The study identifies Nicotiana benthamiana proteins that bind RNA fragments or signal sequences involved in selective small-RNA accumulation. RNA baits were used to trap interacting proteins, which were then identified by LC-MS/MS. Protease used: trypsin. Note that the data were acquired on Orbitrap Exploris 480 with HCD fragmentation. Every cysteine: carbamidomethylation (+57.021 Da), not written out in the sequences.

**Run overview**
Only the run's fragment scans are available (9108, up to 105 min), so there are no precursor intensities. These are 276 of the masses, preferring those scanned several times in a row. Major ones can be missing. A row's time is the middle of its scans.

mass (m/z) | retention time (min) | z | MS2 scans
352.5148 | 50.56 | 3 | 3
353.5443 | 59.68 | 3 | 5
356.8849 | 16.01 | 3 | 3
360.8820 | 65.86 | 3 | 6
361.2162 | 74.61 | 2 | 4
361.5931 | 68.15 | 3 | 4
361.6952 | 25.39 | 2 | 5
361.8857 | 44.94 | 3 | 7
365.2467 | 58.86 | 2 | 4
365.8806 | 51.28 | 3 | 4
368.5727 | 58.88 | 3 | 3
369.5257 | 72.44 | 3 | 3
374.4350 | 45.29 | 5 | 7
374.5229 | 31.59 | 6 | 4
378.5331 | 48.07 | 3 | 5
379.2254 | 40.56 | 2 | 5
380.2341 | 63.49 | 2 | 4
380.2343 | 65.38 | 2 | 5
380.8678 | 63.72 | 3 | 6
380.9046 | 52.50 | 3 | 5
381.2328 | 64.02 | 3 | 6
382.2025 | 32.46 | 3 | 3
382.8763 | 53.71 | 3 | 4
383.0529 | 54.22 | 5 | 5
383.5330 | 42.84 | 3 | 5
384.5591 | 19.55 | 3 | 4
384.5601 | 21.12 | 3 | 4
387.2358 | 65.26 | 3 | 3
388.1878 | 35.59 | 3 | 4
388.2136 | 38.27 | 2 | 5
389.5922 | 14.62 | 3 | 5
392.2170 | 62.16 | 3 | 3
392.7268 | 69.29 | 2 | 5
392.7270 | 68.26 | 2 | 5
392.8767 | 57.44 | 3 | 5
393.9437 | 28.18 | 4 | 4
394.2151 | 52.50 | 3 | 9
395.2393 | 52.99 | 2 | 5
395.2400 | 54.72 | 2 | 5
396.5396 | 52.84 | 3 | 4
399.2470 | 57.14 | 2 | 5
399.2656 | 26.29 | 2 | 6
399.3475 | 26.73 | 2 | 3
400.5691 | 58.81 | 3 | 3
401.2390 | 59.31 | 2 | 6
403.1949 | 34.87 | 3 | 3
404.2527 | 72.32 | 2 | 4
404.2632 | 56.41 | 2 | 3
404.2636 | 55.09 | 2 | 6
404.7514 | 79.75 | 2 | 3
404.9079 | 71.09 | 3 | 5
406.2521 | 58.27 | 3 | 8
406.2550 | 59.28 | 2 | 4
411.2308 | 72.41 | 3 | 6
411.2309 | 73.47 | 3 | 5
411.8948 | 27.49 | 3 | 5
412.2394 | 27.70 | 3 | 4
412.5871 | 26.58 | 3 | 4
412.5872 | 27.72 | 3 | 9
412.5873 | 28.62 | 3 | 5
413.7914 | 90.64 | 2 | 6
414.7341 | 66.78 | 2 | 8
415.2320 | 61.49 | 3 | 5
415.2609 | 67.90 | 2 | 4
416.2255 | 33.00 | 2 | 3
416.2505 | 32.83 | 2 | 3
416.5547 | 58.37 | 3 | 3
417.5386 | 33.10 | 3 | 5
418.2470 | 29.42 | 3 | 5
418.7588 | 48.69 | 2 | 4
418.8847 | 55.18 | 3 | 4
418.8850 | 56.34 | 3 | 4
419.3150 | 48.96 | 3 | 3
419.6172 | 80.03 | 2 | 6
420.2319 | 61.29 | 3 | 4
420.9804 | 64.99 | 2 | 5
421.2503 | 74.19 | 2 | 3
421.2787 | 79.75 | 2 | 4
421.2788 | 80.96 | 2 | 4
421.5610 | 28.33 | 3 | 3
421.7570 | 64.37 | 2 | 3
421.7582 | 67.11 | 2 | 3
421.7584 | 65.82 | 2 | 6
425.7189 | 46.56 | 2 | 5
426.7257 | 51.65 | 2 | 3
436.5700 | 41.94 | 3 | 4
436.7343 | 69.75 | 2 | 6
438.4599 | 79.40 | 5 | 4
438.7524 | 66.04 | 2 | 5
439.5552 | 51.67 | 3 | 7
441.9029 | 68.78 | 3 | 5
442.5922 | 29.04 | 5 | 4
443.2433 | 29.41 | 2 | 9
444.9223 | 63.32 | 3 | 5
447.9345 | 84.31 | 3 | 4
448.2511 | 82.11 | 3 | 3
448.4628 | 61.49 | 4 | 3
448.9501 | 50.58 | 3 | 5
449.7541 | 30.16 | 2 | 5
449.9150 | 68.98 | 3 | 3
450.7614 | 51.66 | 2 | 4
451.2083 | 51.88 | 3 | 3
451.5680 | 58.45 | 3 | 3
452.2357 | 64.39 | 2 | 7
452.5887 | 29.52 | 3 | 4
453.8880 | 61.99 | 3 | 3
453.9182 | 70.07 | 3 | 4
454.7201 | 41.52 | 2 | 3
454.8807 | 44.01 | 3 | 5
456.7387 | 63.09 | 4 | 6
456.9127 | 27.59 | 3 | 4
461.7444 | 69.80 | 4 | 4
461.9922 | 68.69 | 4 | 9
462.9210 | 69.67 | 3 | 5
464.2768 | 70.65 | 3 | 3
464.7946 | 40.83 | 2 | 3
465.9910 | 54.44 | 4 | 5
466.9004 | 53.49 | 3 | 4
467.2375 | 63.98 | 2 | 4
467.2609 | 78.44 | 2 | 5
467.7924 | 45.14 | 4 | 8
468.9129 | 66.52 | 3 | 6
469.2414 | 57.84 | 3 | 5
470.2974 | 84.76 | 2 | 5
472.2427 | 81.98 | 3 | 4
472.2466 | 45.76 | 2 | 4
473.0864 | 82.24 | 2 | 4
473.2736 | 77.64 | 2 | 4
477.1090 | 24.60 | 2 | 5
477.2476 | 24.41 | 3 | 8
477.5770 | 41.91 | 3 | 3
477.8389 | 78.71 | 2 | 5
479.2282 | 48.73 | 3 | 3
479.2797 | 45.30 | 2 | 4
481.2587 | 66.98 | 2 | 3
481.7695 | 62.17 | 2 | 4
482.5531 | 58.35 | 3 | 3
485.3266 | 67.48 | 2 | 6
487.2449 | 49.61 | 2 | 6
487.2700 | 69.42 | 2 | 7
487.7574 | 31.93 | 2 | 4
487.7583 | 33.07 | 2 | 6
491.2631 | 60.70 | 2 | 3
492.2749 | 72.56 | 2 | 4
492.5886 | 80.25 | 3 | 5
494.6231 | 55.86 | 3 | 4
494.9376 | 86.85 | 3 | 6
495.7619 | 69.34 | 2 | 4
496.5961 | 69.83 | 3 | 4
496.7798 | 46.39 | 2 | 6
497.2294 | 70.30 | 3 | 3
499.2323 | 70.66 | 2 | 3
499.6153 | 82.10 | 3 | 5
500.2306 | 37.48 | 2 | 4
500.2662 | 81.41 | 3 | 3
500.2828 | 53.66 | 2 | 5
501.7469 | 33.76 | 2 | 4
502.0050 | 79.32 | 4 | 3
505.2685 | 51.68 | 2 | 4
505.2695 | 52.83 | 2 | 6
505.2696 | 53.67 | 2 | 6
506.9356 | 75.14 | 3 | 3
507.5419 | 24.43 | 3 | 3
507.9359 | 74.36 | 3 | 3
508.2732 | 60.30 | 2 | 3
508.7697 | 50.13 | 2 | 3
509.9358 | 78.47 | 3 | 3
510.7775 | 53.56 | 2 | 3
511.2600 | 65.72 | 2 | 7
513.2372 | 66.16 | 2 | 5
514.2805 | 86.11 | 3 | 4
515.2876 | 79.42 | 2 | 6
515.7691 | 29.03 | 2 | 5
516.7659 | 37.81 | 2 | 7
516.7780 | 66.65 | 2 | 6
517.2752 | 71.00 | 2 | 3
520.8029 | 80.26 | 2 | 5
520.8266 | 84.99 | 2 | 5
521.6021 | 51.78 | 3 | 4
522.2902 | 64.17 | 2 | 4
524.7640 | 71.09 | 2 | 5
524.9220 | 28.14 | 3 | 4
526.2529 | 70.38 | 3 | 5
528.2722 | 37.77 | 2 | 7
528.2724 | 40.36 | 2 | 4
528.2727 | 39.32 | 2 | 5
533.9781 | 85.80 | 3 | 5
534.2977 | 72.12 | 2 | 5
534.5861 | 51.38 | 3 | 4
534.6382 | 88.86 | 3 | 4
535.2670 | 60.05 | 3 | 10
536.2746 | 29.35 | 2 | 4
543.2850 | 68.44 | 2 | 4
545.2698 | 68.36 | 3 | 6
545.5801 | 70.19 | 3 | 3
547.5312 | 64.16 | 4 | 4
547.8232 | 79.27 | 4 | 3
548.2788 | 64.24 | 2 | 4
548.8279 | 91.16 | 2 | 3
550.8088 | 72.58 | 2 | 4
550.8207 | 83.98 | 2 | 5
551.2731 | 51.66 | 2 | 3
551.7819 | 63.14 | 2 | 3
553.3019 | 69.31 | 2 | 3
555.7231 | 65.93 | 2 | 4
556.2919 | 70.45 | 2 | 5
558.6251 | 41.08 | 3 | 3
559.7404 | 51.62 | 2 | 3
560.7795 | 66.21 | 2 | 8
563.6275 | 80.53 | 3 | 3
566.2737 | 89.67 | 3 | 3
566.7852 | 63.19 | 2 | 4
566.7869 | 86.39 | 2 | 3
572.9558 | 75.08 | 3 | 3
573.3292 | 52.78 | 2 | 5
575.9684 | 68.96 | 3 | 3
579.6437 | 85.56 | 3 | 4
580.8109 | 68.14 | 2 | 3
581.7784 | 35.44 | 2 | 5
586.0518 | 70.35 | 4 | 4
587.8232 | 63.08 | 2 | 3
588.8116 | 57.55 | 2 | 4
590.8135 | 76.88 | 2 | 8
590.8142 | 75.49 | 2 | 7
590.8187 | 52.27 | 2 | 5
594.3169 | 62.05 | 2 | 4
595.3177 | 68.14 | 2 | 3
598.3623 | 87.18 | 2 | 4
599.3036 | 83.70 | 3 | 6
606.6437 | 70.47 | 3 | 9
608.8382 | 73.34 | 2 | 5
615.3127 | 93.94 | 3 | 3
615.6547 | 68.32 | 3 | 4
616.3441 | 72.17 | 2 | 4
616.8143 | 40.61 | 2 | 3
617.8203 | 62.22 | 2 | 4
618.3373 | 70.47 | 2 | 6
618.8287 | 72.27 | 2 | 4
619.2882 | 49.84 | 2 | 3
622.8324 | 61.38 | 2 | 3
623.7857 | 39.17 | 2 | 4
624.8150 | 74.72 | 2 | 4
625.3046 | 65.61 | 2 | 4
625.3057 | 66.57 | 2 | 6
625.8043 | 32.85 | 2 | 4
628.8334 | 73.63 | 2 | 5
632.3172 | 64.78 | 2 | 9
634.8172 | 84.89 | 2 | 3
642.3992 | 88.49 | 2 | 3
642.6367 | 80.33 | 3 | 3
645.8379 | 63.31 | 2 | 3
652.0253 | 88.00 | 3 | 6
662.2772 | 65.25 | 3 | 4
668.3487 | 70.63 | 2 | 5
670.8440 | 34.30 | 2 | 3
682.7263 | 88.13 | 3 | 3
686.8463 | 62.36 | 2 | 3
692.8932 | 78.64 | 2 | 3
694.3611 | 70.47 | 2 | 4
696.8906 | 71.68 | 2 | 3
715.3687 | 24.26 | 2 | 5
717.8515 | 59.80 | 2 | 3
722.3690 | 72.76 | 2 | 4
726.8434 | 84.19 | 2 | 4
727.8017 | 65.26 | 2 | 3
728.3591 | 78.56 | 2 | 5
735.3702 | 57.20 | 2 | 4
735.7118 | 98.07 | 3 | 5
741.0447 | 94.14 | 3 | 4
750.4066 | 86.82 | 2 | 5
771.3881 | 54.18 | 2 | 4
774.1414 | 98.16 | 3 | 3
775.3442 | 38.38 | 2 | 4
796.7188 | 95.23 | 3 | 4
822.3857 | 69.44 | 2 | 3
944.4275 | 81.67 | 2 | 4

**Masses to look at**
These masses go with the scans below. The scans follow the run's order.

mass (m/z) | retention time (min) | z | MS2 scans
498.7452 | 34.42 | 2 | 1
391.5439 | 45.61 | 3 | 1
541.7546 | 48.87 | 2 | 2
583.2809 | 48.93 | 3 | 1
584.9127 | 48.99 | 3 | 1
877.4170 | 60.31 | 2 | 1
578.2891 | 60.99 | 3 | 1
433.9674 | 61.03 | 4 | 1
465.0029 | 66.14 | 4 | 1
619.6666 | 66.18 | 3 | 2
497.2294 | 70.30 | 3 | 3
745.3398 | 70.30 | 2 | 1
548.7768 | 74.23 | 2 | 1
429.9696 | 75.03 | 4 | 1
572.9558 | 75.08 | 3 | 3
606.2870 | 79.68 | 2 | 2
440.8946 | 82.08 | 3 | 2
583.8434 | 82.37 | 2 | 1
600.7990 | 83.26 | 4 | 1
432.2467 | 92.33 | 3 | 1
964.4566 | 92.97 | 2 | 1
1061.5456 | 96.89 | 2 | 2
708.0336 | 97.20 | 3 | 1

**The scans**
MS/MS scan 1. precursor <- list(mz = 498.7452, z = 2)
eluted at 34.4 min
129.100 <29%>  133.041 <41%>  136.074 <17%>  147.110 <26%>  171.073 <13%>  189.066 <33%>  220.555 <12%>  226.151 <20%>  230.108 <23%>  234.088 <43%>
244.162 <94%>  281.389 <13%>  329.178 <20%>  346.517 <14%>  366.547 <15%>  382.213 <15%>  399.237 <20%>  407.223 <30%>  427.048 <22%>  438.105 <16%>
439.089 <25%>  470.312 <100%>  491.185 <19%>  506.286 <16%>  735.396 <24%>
Best hit: CTTQVYPK 99%
Explained peaks: 129.100 y1-H2O | 133.041 a1 | 136.074 immonium Y | 147.110 y1 | 226.151 y2-H2O | 230.108 int. TQ | 234.088 a2 | 244.162 y2 | 329.178 int. TQV | 407.223 y3 | 491.185 b4 | 506.286 y4 | 735.396 y6

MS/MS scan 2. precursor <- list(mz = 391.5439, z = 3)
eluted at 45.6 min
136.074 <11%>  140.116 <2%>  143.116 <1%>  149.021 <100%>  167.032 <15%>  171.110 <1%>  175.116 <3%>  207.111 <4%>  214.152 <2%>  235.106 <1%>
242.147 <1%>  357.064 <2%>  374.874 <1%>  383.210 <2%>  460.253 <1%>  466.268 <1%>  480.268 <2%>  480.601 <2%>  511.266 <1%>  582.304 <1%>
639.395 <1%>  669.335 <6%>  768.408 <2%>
Best hit: YAGLVSAQAHR 99%
Explained peaks: 136.074 immonium Y | 175.116 y1 | 207.111 a2 | 235.106 b2 | 383.210 y3 | 511.266 y4 | 582.304 y5 | 669.335 y6 | 768.408 y7

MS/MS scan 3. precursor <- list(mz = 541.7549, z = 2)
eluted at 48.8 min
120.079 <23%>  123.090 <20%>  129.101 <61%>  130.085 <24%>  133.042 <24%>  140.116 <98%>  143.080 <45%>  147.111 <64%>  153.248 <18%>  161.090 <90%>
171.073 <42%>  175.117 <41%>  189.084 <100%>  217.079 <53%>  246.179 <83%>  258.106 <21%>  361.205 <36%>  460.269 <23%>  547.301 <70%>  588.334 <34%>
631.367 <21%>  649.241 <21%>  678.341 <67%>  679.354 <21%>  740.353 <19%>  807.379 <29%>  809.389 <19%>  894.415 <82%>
Best hit: STSEMSVDVK 99%
Explained peaks: 129.101 y1-H2O | 130.085 y1-NH3 | 147.111 y1 | 161.090 a2 | 171.073 b2-H2O | 189.084 b2 | 217.079 int. SE | 246.179 y2 | 258.106 b3-H2O | 361.205 y3 | 460.269 y4 | 547.301 y5 | 678.341 y6 | 807.379 y7 | 894.415 y8

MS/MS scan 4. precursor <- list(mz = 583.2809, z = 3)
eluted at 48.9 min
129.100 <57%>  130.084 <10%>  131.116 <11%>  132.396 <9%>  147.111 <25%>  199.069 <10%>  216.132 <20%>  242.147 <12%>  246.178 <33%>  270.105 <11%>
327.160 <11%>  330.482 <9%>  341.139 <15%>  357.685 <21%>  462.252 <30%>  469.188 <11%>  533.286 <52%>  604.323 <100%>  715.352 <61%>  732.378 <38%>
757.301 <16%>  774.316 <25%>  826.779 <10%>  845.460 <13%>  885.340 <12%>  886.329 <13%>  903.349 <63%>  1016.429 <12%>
Best hit: SKEENGEELQAASEVK 99%
Explained peaks: 129.100 y1-H2O | 130.084 y1-NH3 | 147.111 y1 | 216.132 b2 | 242.147 int. LQ | 246.178 y2 | 327.160 b3-H2O | 357.685 y7-H2O²⁺ | 462.252 y4 | 533.286 y5 | 604.323 y6 | 715.352 y7-NH3 | 732.378 y7 | 774.316 b7 | 845.460 y8 | 885.340 b8-H2O | 886.329 b8-NH3 | 903.349 b8

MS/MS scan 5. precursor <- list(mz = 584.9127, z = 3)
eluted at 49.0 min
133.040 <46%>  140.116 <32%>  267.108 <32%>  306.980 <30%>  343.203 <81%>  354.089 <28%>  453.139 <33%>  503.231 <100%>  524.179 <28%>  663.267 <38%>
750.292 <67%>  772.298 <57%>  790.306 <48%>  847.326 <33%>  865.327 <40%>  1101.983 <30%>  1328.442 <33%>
Best hit: MAEHSSFVNSCCPAR 90%
Explained peaks: 133.040 immonium C(cam) | 343.203 y3 | 503.231 y4 | 750.292 y6 | 772.298 b7-H2O | 790.306 b7

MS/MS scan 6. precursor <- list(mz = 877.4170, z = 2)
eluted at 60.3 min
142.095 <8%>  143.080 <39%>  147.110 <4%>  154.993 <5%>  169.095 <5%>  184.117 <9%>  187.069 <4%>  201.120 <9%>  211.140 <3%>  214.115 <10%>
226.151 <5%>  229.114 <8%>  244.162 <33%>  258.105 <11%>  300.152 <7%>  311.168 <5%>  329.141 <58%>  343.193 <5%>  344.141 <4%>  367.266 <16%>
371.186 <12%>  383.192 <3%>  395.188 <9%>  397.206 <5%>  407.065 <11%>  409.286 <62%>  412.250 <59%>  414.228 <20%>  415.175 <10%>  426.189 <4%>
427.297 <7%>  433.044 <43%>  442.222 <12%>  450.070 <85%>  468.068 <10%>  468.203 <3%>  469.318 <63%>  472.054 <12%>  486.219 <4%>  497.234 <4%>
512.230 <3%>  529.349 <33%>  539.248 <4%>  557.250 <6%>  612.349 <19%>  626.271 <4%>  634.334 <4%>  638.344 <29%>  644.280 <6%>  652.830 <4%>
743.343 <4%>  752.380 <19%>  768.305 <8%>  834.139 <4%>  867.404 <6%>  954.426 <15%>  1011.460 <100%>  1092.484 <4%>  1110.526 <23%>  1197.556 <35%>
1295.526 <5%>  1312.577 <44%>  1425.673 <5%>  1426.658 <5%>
Best hit: NVDLDSAM(ox)M(ox)QNRSLK 90%
Explained peaks: 147.110 y1 | 214.115 b2 | 329.141 b3 | 414.228 a4 | 442.222 b4 | 539.248 b5-H2O | 557.250 b5 | 626.271 b6-H2O | 644.280 b6 | 1110.526 y9 | 1197.556 y10 | 1312.577 y11 | 1425.673 y12

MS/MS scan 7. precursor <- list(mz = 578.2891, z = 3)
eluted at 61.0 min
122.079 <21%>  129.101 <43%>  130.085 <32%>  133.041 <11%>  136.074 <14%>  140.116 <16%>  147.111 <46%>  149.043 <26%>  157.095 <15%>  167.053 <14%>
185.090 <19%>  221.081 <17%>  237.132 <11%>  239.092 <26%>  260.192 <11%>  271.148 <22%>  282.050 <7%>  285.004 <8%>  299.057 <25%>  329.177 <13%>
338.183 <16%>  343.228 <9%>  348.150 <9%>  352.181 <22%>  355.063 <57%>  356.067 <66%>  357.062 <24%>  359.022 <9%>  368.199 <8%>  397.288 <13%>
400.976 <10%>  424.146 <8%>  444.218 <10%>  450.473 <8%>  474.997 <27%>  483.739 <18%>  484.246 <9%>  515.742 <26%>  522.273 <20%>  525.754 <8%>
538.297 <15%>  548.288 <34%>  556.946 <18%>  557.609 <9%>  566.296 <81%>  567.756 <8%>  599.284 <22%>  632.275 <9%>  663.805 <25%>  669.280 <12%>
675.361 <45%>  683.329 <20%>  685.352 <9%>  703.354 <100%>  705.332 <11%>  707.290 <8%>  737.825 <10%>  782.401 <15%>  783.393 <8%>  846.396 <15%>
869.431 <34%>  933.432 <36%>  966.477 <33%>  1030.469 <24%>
Best hit: RNPPTHPSYFEM(ox)IK 99%
Explained peaks: 129.101 y1-H2O | 130.085 y1-NH3 | 136.074 immonium Y | 147.111 y1 | 157.095 int. PS-CO | 185.090 int. PS | 260.192 y2 | 271.148 b2 | 343.228 y3-CH4SO | 348.150 int. PSY | 352.181 b6²⁺ | 368.199 b3 | 424.146 int. FEM(ox) | 444.218 b8²⁺ | 515.742 y8²⁺ | 525.754 b9²⁺ | 548.288 b5-H2O | 556.946 precursor-CH4SO³⁺ | 566.296 b5 | 599.284 b10²⁺ | 663.805 b11²⁺ | 675.361 a6 | 683.329 y5 | 685.352 b6-H2O | 703.354 b6 | 782.401 b7-H2O | 846.396 y6 | 869.431 b8-H2O | 933.432 y7 | 966.477 y8-CH4SO | 1030.469 y8

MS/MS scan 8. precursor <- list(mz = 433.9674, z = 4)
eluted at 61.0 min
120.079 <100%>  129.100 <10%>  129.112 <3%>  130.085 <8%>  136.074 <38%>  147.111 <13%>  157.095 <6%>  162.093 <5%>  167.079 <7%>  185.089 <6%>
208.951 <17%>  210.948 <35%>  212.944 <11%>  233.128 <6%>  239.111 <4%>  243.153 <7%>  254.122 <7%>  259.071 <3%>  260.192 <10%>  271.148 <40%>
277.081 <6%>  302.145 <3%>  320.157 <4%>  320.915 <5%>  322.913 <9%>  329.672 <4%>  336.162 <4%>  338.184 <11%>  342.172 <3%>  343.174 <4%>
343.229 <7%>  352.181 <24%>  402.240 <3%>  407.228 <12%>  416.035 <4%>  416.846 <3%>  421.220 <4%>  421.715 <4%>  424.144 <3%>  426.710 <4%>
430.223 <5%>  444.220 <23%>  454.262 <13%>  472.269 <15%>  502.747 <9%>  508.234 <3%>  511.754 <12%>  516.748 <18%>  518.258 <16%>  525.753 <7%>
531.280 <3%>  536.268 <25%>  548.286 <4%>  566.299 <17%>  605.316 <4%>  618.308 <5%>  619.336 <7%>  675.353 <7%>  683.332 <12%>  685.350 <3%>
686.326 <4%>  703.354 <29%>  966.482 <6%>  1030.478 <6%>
Same neutral mass as scan 7, at another charge and at about the same time. Shared peaks include scan 7's b6, b6²⁺, b8²⁺, b9²⁺, y1, y2, y5 and y8.
Best hit: RNPPTHPSYFEM(ox)IK 99%
Explained peaks: 120.079 immonium F | 129.100 y1-H2O | 129.112 a1 | 130.085 y1-NH3 | 136.074 immonium Y | 147.111 y1 | 157.095 int. PS-CO | 167.079 int. PS-H2O | 185.089 int. PS | 233.128 b4²⁺ | 239.111 int. TH | 243.153 a2 | 254.122 b2-NH3 | 259.071 int. EM(ox)-H2O | 260.192 y2 | 271.148 b2 | 277.081 int. EM(ox) | 336.162 int. PTH | 342.172 y5²⁺ | 343.174 b6-H2O²⁺ | 343.229 y3-CH4SO | 352.181 b6²⁺ | 407.228 y3 | 444.220 b8²⁺ | 472.269 y4-CH4SO | 516.748 b9-H2O²⁺ | 518.258 y4-H2O | 525.753 b9²⁺ | 536.268 y4 | 548.286 b5-H2O | 566.299 b5 | 619.336 y5-CH4SO | 683.332 y5 | 685.350 b6-H2O | 686.326 b6-NH3 | 703.354 b6 | 966.482 y8-CH4SO | 1030.478 y8

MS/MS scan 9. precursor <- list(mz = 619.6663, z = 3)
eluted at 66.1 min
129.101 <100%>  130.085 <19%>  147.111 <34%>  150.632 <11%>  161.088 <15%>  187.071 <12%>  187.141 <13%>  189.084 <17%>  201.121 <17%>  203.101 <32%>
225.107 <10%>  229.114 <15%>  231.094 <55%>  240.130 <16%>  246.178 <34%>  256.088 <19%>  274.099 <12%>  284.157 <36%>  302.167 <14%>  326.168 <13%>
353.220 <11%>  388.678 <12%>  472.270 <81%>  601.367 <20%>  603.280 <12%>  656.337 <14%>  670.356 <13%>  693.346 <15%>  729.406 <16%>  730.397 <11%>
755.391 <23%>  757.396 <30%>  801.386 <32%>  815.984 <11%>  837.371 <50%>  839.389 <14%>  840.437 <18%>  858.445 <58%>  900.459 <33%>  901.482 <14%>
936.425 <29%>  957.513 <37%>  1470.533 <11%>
Best hit: TELKAEEVVEEKPEVK 99%
Explained peaks: 129.101 y1-H2O | 130.085 y1-NH3 | 147.111 y1 | 201.121 int. EV-CO | 203.101 a2 | 229.114 int. EV | 231.094 b2 | 246.178 y2 | 326.168 b3-H2O | 472.270 b4 | 693.346 b12²⁺ | 729.406 y6 | 757.396 y13²⁺ | 801.386 b7 | 840.437 y7-H2O | 858.445 y7 | 900.459 b8 | 957.513 y8

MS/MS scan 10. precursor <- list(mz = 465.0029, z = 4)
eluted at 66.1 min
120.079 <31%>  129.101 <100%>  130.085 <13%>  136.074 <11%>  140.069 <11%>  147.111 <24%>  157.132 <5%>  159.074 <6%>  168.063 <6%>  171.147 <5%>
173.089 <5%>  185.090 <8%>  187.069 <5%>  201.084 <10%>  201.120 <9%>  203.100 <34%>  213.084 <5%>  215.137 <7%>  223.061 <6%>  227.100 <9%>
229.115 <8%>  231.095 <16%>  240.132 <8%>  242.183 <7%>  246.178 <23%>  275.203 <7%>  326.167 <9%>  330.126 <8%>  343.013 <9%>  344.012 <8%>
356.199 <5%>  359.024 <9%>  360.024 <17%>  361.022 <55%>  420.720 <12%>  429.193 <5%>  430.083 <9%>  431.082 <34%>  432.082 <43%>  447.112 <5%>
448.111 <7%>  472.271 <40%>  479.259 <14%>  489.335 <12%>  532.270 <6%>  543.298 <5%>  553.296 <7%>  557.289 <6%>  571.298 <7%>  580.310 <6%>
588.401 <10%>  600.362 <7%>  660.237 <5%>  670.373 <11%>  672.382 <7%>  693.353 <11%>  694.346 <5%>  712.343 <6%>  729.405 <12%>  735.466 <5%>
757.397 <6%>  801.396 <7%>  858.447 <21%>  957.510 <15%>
Same neutral mass as scan 9, in a different charge state and at about the same time. Recurring here: scan 9's b7, b12²⁺, y1, y2, y6, y7, y8 and y13²⁺.
Best hit: TELKAEEVVEEKPEVK 99%
Explained peaks: 129.101 y1-H2O | 130.085 y1-NH3 | 147.111 y1 | 203.100 a2 | 213.084 b2-H2O | 231.095 b2 | 246.178 y2 | 326.167 b3-H2O | 330.126 int. AEE | 356.199 y6-H2O²⁺ | 420.720 y7-H2O²⁺ | 429.193 int. AEEV | 472.271 b4 | 479.259 y8²⁺ | 600.362 y5 | 693.353 b12²⁺ | 729.405 y6 | 757.397 y13²⁺ | 801.396 b7 | 858.447 y7 | 957.510 y8

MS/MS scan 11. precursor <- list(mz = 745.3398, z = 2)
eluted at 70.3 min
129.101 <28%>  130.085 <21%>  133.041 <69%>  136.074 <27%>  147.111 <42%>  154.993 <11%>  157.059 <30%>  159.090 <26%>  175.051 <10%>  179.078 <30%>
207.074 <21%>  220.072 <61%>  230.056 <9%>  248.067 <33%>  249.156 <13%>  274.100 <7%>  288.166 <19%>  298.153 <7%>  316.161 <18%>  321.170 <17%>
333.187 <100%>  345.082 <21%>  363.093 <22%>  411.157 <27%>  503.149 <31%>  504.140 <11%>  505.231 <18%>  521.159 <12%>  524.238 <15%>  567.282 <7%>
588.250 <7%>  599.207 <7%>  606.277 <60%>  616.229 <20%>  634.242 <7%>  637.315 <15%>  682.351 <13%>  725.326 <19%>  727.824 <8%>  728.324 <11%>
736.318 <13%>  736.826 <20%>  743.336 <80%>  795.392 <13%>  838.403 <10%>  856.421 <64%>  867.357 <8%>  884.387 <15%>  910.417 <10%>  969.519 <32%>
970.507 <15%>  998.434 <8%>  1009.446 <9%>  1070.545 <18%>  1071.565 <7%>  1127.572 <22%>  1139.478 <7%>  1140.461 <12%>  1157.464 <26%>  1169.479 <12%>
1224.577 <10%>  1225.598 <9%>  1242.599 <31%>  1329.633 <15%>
Best hit: CSDGTILHTGDWK 99%
Explained peaks: 129.101 y1-H2O | 130.085 y1-NH3 | 133.041 a1 | 147.111 y1 | 159.090 immonium W | 220.072 a2 | 230.056 b2-H2O | 248.067 b2 | 274.100 int. DGT | 316.161 y2-NH3 | 333.187 y2 | 345.082 b3-H2O | 363.093 b3 | 411.157 int. HTGD | 503.149 b5-H2O | 505.231 y4 | 521.159 b5 | 606.277 y5 | 616.229 b6-H2O | 634.242 b6 | 725.326 y6-H2O | 736.318 precursor-H2O²⁺ | 736.826 precursor-NH3²⁺ | 743.336 y6 | 838.403 y7-H2O | 856.421 y7 | 884.387 b8 | 1070.545 y9 | 1127.572 y10 | 1139.478 b11-H2O | 1157.464 b11 | 1224.577 y11-H2O | 1242.599 y11 | 1329.633 y12

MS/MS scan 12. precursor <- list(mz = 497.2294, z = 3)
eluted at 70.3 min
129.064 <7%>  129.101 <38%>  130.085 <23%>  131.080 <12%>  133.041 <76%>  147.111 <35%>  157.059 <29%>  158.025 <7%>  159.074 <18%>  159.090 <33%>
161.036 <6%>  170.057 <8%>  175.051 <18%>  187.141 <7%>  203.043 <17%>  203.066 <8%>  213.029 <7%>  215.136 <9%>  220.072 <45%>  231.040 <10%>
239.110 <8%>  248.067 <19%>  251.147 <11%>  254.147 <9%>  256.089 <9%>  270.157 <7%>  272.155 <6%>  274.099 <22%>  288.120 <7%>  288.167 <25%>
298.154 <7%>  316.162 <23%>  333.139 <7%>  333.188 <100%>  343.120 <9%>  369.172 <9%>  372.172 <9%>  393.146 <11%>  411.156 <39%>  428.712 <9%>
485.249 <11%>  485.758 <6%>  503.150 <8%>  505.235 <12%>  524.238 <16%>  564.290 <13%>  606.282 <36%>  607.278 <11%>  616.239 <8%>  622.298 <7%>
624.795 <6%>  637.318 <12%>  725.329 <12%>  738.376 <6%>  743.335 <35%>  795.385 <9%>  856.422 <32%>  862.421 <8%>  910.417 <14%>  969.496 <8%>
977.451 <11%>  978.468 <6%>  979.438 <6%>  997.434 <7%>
Same neutral mass as scan 11, at another charge and at about the same time. Recurring here: that scan's b2, y1, y2, y4, y5, y6 and y7.
Best hit: CSDGTILHTGDWK 99%
Explained peaks: 129.101 y1-H2O | 130.085 y1-NH3 | 131.080 int. GT-CO | 133.041 a1 | 147.111 y1 | 159.074 int. GT | 159.090 immonium W | 187.141 int. TI-CO | 215.136 int. TI | 220.072 a2 | 239.110 int. HT | 248.067 b2 | 251.147 int. LH | 254.147 int. GTI-H2O | 256.089 int. DGT-H2O | 272.155 int. GTI | 274.099 int. DGT | 316.162 y2-NH3 | 333.188 y2 | 372.172 y6²⁺ | 411.156 int. HTGD | 428.712 y7²⁺ | 485.249 y8²⁺ | 503.150 b5-H2O | 505.235 y4 | 564.290 y10²⁺ | 606.282 y5 | 616.239 b6-H2O | 725.329 y6-H2O | 743.335 y6 | 856.422 y7 | 969.496 y8

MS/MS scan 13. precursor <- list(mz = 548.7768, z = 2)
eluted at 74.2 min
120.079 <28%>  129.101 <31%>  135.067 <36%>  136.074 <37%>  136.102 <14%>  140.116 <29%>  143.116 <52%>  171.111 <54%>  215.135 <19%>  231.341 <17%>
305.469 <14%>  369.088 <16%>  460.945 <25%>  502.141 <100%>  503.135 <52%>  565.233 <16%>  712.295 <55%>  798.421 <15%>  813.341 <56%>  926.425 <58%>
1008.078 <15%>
Best hit: AVLTFETCR 99%
Explained peaks: 120.079 immonium F | 143.116 a2 | 171.111 b2 | 215.135 int. LT | 565.233 y4 | 712.295 y5 | 813.341 y6 | 926.425 y7

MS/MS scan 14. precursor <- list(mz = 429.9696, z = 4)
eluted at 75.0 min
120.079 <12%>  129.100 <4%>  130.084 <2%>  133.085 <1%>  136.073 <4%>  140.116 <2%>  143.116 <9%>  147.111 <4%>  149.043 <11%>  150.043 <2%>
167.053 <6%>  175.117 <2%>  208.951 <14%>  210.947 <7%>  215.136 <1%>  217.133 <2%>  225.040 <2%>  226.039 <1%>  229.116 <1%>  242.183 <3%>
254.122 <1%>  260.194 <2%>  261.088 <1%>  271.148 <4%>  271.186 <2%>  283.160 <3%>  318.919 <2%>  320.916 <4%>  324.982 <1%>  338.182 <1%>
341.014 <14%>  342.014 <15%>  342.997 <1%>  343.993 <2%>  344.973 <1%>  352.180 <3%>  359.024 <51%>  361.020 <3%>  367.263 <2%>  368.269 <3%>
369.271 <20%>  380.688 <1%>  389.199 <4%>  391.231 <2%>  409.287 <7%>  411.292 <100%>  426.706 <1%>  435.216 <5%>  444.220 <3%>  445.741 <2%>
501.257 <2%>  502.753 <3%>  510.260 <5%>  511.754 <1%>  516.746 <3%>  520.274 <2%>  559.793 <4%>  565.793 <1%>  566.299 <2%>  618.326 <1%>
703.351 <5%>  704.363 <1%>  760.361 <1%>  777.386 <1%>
Compared with scan 8, the neutral mass is about 15.99 Da lighter. Shared peaks include scan 8's b2, b5, b6, b6²⁺, b8²⁺, y1 and y2. Shifted by that mass: that scan's y3 to 391.231, y4 to 520.274.
Best hit: RNPPTHPSYFEMIK 90%
Explained peaks: 120.079 immonium F | 129.100 y1-H2O | 130.084 y1-NH3 | 136.073 immonium Y | 147.111 y1 | 242.183 y2-H2O | 254.122 b2-NH3 | 260.194 y2 | 271.148 b2 | 352.180 b6²⁺ | 391.231 y3 | 435.216 b8-H2O²⁺ | 444.220 b8²⁺ | 516.746 b9-H2O²⁺ | 520.274 y4 | 566.299 b5 | 703.351 b6

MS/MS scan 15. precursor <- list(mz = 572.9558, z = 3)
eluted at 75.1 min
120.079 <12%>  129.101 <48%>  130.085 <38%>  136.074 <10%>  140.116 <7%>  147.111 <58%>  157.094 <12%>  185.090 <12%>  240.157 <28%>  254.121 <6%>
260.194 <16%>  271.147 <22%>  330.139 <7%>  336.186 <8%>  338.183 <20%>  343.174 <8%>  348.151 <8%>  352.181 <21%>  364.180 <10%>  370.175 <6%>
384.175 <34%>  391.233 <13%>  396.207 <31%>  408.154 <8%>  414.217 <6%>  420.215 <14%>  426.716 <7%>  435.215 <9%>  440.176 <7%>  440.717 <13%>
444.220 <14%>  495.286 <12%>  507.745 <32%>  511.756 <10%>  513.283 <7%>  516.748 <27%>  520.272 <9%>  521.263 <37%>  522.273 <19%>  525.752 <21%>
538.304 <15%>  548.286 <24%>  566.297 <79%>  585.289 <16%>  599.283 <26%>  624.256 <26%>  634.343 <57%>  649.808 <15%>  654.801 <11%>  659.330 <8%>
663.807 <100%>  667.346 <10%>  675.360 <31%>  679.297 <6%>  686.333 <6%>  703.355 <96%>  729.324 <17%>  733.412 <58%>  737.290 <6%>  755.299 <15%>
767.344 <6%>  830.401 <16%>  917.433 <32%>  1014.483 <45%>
Same neutral mass as scan 14, in a different charge state and at about the same time. The peaks in common include scan 14's b5, b6, b6²⁺, b8²⁺, y1, y2, y3 and y4.
Best hit: RNPPTHPSYFEMIK 99%
Explained peaks: 120.079 immonium F | 129.101 y1-H2O | 130.085 y1-NH3 | 136.074 immonium Y | 147.111 y1 | 157.094 int. PS-CO | 185.090 int. PS | 254.121 b2-NH3 | 260.194 y2 | 271.147 b2 | 330.139 int. PSY-H2O | 343.174 b6-H2O²⁺ | 348.151 int. PSY | 352.181 b6²⁺ | 391.233 y3 | 408.154 int. FEM | 435.215 b8-H2O²⁺ | 440.176 int. YFE | 444.220 b8²⁺ | 507.745 y8²⁺ | 516.748 b9-H2O²⁺ | 520.272 y4 | 525.752 b9²⁺ | 538.304 a5 | 548.286 b5-H2O | 566.297 b5 | 599.283 b10²⁺ | 624.256 int. PSYFE | 654.801 b11-H2O²⁺ | 663.807 b11²⁺ | 667.346 y5 | 675.360 a6 | 686.333 b6-NH3 | 703.355 b6 | 729.324 b12²⁺ | 755.299 int. PSYFEM | 830.401 y6 | 917.433 y7 | 1014.483 y8

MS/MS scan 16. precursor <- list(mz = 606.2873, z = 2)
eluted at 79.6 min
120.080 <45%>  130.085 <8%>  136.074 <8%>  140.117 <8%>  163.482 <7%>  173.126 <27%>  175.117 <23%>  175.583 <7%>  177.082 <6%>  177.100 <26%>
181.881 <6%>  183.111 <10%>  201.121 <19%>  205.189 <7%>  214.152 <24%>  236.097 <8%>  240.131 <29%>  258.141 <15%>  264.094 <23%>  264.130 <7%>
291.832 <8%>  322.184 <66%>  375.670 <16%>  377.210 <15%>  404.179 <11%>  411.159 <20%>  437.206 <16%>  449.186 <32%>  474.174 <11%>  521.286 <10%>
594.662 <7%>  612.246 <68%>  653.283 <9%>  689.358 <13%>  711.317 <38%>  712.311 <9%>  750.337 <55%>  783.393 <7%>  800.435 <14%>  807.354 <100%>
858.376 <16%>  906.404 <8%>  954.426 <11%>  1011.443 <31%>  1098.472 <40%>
Best hit: LSGFGPSEDFR 99%
Explained peaks: 120.080 immonium F | 173.126 a2 | 175.117 y1 | 183.111 b2-H2O | 201.121 b2 | 240.131 b3-H2O | 258.141 b3 | 322.184 y2 | 375.670 y6²⁺ | 404.179 y7²⁺ | 437.206 y3 | 653.283 y5 | 750.337 y6 | 807.354 y7 | 954.426 y8 | 1011.443 y9 | 1098.472 y10

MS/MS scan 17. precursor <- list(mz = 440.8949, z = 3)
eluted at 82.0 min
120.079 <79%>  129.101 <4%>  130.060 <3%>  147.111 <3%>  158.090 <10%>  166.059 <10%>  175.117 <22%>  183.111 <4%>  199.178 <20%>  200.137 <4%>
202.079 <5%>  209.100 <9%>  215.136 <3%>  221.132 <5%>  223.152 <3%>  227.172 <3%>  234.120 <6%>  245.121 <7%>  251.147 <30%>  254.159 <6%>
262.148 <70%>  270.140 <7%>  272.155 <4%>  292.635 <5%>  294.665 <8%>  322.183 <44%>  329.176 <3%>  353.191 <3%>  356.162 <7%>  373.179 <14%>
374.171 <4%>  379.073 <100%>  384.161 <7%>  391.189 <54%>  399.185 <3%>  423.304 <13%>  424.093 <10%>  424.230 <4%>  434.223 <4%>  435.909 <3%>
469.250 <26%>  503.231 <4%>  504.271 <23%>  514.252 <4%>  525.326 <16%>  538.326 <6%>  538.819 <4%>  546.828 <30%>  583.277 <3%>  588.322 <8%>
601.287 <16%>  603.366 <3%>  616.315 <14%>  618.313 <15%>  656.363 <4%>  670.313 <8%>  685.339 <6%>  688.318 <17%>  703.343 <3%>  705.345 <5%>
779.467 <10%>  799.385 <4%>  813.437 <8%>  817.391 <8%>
Best hit: IHAFFSNLESR 99%
Explained peaks: 120.079 immonium F | 158.090 y1-NH3 | 175.117 y1 | 202.079 int. SN | 209.100 int. HA | 223.152 a2 | 245.121 y2-NH3 | 251.147 b2 | 262.148 y2 | 322.183 b3 | 373.179 y3-H2O | 391.189 y3 | 469.250 b4 | 503.231 int. HAFF | 504.271 y4 | 588.322 a5 | 601.287 y5-NH3 | 616.315 b5 | 618.313 y5 | 685.339 b6-H2O | 688.318 y6-NH3 | 703.343 b6 | 705.345 y6 | 799.385 b7-H2O | 817.391 b7

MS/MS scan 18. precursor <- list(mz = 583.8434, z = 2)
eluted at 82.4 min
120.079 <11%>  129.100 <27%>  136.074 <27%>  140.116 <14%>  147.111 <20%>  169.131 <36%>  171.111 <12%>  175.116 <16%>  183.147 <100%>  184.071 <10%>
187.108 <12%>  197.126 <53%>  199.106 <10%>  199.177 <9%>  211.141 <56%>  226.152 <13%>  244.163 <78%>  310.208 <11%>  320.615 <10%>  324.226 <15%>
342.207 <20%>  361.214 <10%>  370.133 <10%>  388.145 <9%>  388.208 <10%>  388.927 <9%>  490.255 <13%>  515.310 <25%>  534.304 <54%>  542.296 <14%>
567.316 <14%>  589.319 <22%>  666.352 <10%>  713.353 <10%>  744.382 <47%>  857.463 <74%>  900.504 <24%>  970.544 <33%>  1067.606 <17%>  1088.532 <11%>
Best hit: VPIINDGTLPK 99%
Explained peaks: 129.100 y1-H2O | 147.111 y1 | 169.131 a2 | 183.147 int. PI-CO | 197.126 b2 | 211.141 int. PI | 226.152 y2-H2O | 244.163 y2 | 310.208 b3 | 324.226 int. PII | 515.310 y5 | 534.304 y10²⁺ | 744.382 y7 | 857.463 y8 | 970.544 y9 | 1067.606 y10

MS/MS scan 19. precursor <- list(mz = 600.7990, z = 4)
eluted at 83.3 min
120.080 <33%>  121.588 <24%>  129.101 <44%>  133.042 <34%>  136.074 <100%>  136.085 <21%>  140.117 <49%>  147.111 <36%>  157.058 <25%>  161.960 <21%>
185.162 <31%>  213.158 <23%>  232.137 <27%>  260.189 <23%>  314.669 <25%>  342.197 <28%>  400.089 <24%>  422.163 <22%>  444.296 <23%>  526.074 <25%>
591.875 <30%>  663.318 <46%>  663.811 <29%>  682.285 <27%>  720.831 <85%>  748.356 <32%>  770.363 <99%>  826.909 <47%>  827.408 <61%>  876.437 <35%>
Best hit: SGYNVQVIVDDNEHEEKLVGR 90%
Explained peaks: 136.074 immonium Y | 185.162 int. VI-CO | 213.158 int. VI | 232.137 y2 | 422.163 b4 | 444.296 y4 | 663.318 y11²⁺ | 720.831 y12²⁺ | 748.356 b7 | 770.363 y13²⁺ | 826.909 y14²⁺ | 827.408 y14²⁺ M+1 | 876.437 y15²⁺

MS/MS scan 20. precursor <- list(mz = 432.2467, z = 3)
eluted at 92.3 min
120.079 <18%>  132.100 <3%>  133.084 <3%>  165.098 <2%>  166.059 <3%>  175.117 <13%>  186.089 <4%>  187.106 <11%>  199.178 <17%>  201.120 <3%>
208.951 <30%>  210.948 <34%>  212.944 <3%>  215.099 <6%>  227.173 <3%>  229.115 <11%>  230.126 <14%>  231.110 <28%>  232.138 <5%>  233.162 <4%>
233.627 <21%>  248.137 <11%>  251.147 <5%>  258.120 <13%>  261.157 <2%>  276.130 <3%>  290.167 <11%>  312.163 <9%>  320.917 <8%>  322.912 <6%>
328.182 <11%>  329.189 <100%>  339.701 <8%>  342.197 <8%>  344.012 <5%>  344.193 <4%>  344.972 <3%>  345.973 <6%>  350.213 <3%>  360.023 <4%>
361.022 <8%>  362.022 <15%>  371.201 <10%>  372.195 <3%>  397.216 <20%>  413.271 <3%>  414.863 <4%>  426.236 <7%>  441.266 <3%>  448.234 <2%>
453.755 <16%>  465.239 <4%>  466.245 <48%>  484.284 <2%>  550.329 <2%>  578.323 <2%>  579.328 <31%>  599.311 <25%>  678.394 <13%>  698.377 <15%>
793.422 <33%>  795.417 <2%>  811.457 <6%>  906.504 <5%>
Best hit: QFIIDVLHPGR 99%
Explained peaks: 120.079 immonium F | 165.098 y3²⁺ | 175.117 y1 | 187.106 int. DV-CO | 199.178 int. II-CO | 201.120 int. ID-CO | 215.099 int. DV | 227.173 int. II | 229.115 int. ID | 232.138 y2 | 233.162 int. FI-CO | 233.627 y4²⁺ | 248.137 a2 | 251.147 int. LH | 258.120 b2-H2O | 261.157 int. FI | 276.130 b2 | 290.167 y5²⁺ | 312.163 y3-NH3 | 328.182 int. IDV | 329.189 y3 | 339.701 y6²⁺ | 342.197 int. IID | 350.213 int. VLH | 371.201 b3-H2O | 397.216 y7²⁺ | 426.236 precursor-H2O³⁺ | 441.266 int. IIDV | 448.234 y4-H2O | 453.755 y8²⁺ | 465.239 int. DVLH | 466.245 y4 | 484.284 b4-H2O | 579.328 y5 | 599.311 b5-H2O | 678.394 y6 | 698.377 b6-H2O | 793.422 y7 | 811.457 b7-H2O | 906.504 y8

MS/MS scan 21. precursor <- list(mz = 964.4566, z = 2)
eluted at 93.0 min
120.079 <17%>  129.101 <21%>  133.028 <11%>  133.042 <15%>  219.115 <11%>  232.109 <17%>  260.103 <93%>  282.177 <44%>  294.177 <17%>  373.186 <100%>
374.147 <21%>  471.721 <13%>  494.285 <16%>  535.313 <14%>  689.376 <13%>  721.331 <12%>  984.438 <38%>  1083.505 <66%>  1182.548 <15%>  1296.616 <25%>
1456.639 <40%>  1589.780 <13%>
Best hit: VCLVCNVVCNSETVFK 90%
Explained peaks: 120.079 immonium F | 129.101 y1-H2O | 133.042 immonium C(cam) | 232.109 a2 | 260.103 b2 | 294.177 y2 | 373.186 b3 | 374.147 int. VCN | 494.285 y4 | 984.438 y8 | 1083.505 y9 | 1182.548 y10 | 1296.616 y11 | 1456.639 y12

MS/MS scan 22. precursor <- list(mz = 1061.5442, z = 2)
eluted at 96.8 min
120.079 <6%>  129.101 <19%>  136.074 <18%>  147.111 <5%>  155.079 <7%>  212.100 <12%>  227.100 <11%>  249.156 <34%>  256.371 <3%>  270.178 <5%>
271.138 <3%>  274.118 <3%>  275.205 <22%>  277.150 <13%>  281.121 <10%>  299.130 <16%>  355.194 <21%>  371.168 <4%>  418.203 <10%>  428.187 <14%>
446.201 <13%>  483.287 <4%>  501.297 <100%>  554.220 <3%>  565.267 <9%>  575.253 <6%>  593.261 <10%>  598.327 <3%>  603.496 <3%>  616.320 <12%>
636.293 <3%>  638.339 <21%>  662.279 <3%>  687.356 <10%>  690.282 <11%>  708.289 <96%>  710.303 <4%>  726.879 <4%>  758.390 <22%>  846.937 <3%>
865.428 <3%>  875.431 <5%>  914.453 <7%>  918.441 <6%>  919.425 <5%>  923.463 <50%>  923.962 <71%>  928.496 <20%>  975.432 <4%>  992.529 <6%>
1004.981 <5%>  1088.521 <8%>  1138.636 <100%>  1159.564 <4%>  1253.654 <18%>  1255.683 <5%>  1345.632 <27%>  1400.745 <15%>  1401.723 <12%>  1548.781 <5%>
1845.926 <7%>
Best hit: LYPGGSFFDPLGLAADPEKK 99%
Explained peaks: 120.079 immonium F | 129.101 y1-H2O | 136.074 immonium Y | 147.111 y1 | 155.079 int. PG | 212.100 int. PGG | 227.100 int. PE | 249.156 a2 | 275.205 y2 | 277.150 b2 | 299.130 int. PGGS | 355.194 int. PEK | 446.201 int. PGGSF | 483.287 y4-H2O | 501.297 y4 | 593.261 int. PGGSFF | 616.320 y5 | 687.356 y6 | 758.390 y7 | 914.453 y18-H2O²⁺ | 923.463 y18²⁺ | 923.962 y18²⁺ M+1 | 928.496 y9 | 1004.981 y19²⁺ | 1138.636 y11 | 1253.654 y12 | 1400.745 y13 | 1845.926 y18

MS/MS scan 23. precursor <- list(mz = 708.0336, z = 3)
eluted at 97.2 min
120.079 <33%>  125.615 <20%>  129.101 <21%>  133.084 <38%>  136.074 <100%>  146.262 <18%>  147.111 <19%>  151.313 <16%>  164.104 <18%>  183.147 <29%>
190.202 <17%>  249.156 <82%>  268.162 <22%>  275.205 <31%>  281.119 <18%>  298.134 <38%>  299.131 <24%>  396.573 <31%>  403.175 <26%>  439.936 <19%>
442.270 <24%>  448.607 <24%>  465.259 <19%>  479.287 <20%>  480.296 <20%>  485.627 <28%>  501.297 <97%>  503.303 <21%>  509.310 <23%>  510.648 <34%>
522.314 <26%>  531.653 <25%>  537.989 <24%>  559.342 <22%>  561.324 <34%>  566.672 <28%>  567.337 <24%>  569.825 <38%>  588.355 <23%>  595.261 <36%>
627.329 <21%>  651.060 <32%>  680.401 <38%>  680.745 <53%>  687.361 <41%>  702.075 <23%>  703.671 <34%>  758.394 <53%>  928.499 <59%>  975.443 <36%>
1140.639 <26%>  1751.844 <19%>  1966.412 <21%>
Same neutral mass as scan 22, in a different charge state and at about the same time. Shared peaks include scan 22's y1, y2, y4, y6, y7 and y9.
Best hit: LYPGGSFFDPLGLAADPEKK 90%
Explained peaks: 120.079 immonium F | 129.101 y1-H2O | 136.074 immonium Y | 147.111 y1 | 249.156 a2 | 268.162 int. PLG | 275.205 y2 | 299.131 int. PGGS | 501.297 y4 | 569.825 y11²⁺ | 627.329 y12²⁺ | 687.361 y6 | 758.394 y7 | 928.499 y9

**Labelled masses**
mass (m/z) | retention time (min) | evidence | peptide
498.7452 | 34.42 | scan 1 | CTTQVYPK
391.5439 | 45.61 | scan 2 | YAGLVSAQAHR
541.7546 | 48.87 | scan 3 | STSEMSVDVK
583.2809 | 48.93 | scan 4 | SKEENGEELQAASEVK
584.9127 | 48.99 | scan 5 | MAEHSSFVNSCCPAR
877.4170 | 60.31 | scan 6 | NVDLDSAM(ox)M(ox)QNRSLK
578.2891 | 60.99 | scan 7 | RNPPTHPSYFEM(ox)IK
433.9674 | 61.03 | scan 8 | RNPPTHPSYFEM(ox)IK
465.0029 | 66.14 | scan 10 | TELKAEEVVEEKPEVK
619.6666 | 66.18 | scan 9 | TELKAEEVVEEKPEVK
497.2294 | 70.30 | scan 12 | CSDGTILHTGDWK
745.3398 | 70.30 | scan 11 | CSDGTILHTGDWK
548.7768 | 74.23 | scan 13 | AVLTFETCR
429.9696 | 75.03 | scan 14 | RNPPTHPSYFEMIK
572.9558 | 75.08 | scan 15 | RNPPTHPSYFEMIK
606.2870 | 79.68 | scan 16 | LSGFGPSEDFR
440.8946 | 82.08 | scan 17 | IHAFFSNLESR
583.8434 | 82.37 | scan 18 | VPIINDGTLPK
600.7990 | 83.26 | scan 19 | SGYNVQVIVDDNEHEEKLVGR
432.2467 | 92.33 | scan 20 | QFIIDVLHPGR
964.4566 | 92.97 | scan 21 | VCLVCNVVCNSETVFK
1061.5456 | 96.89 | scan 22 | LYPGGSFFDPLGLAADPEKK
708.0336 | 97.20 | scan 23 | LYPGGSFFDPLGLAADPEKK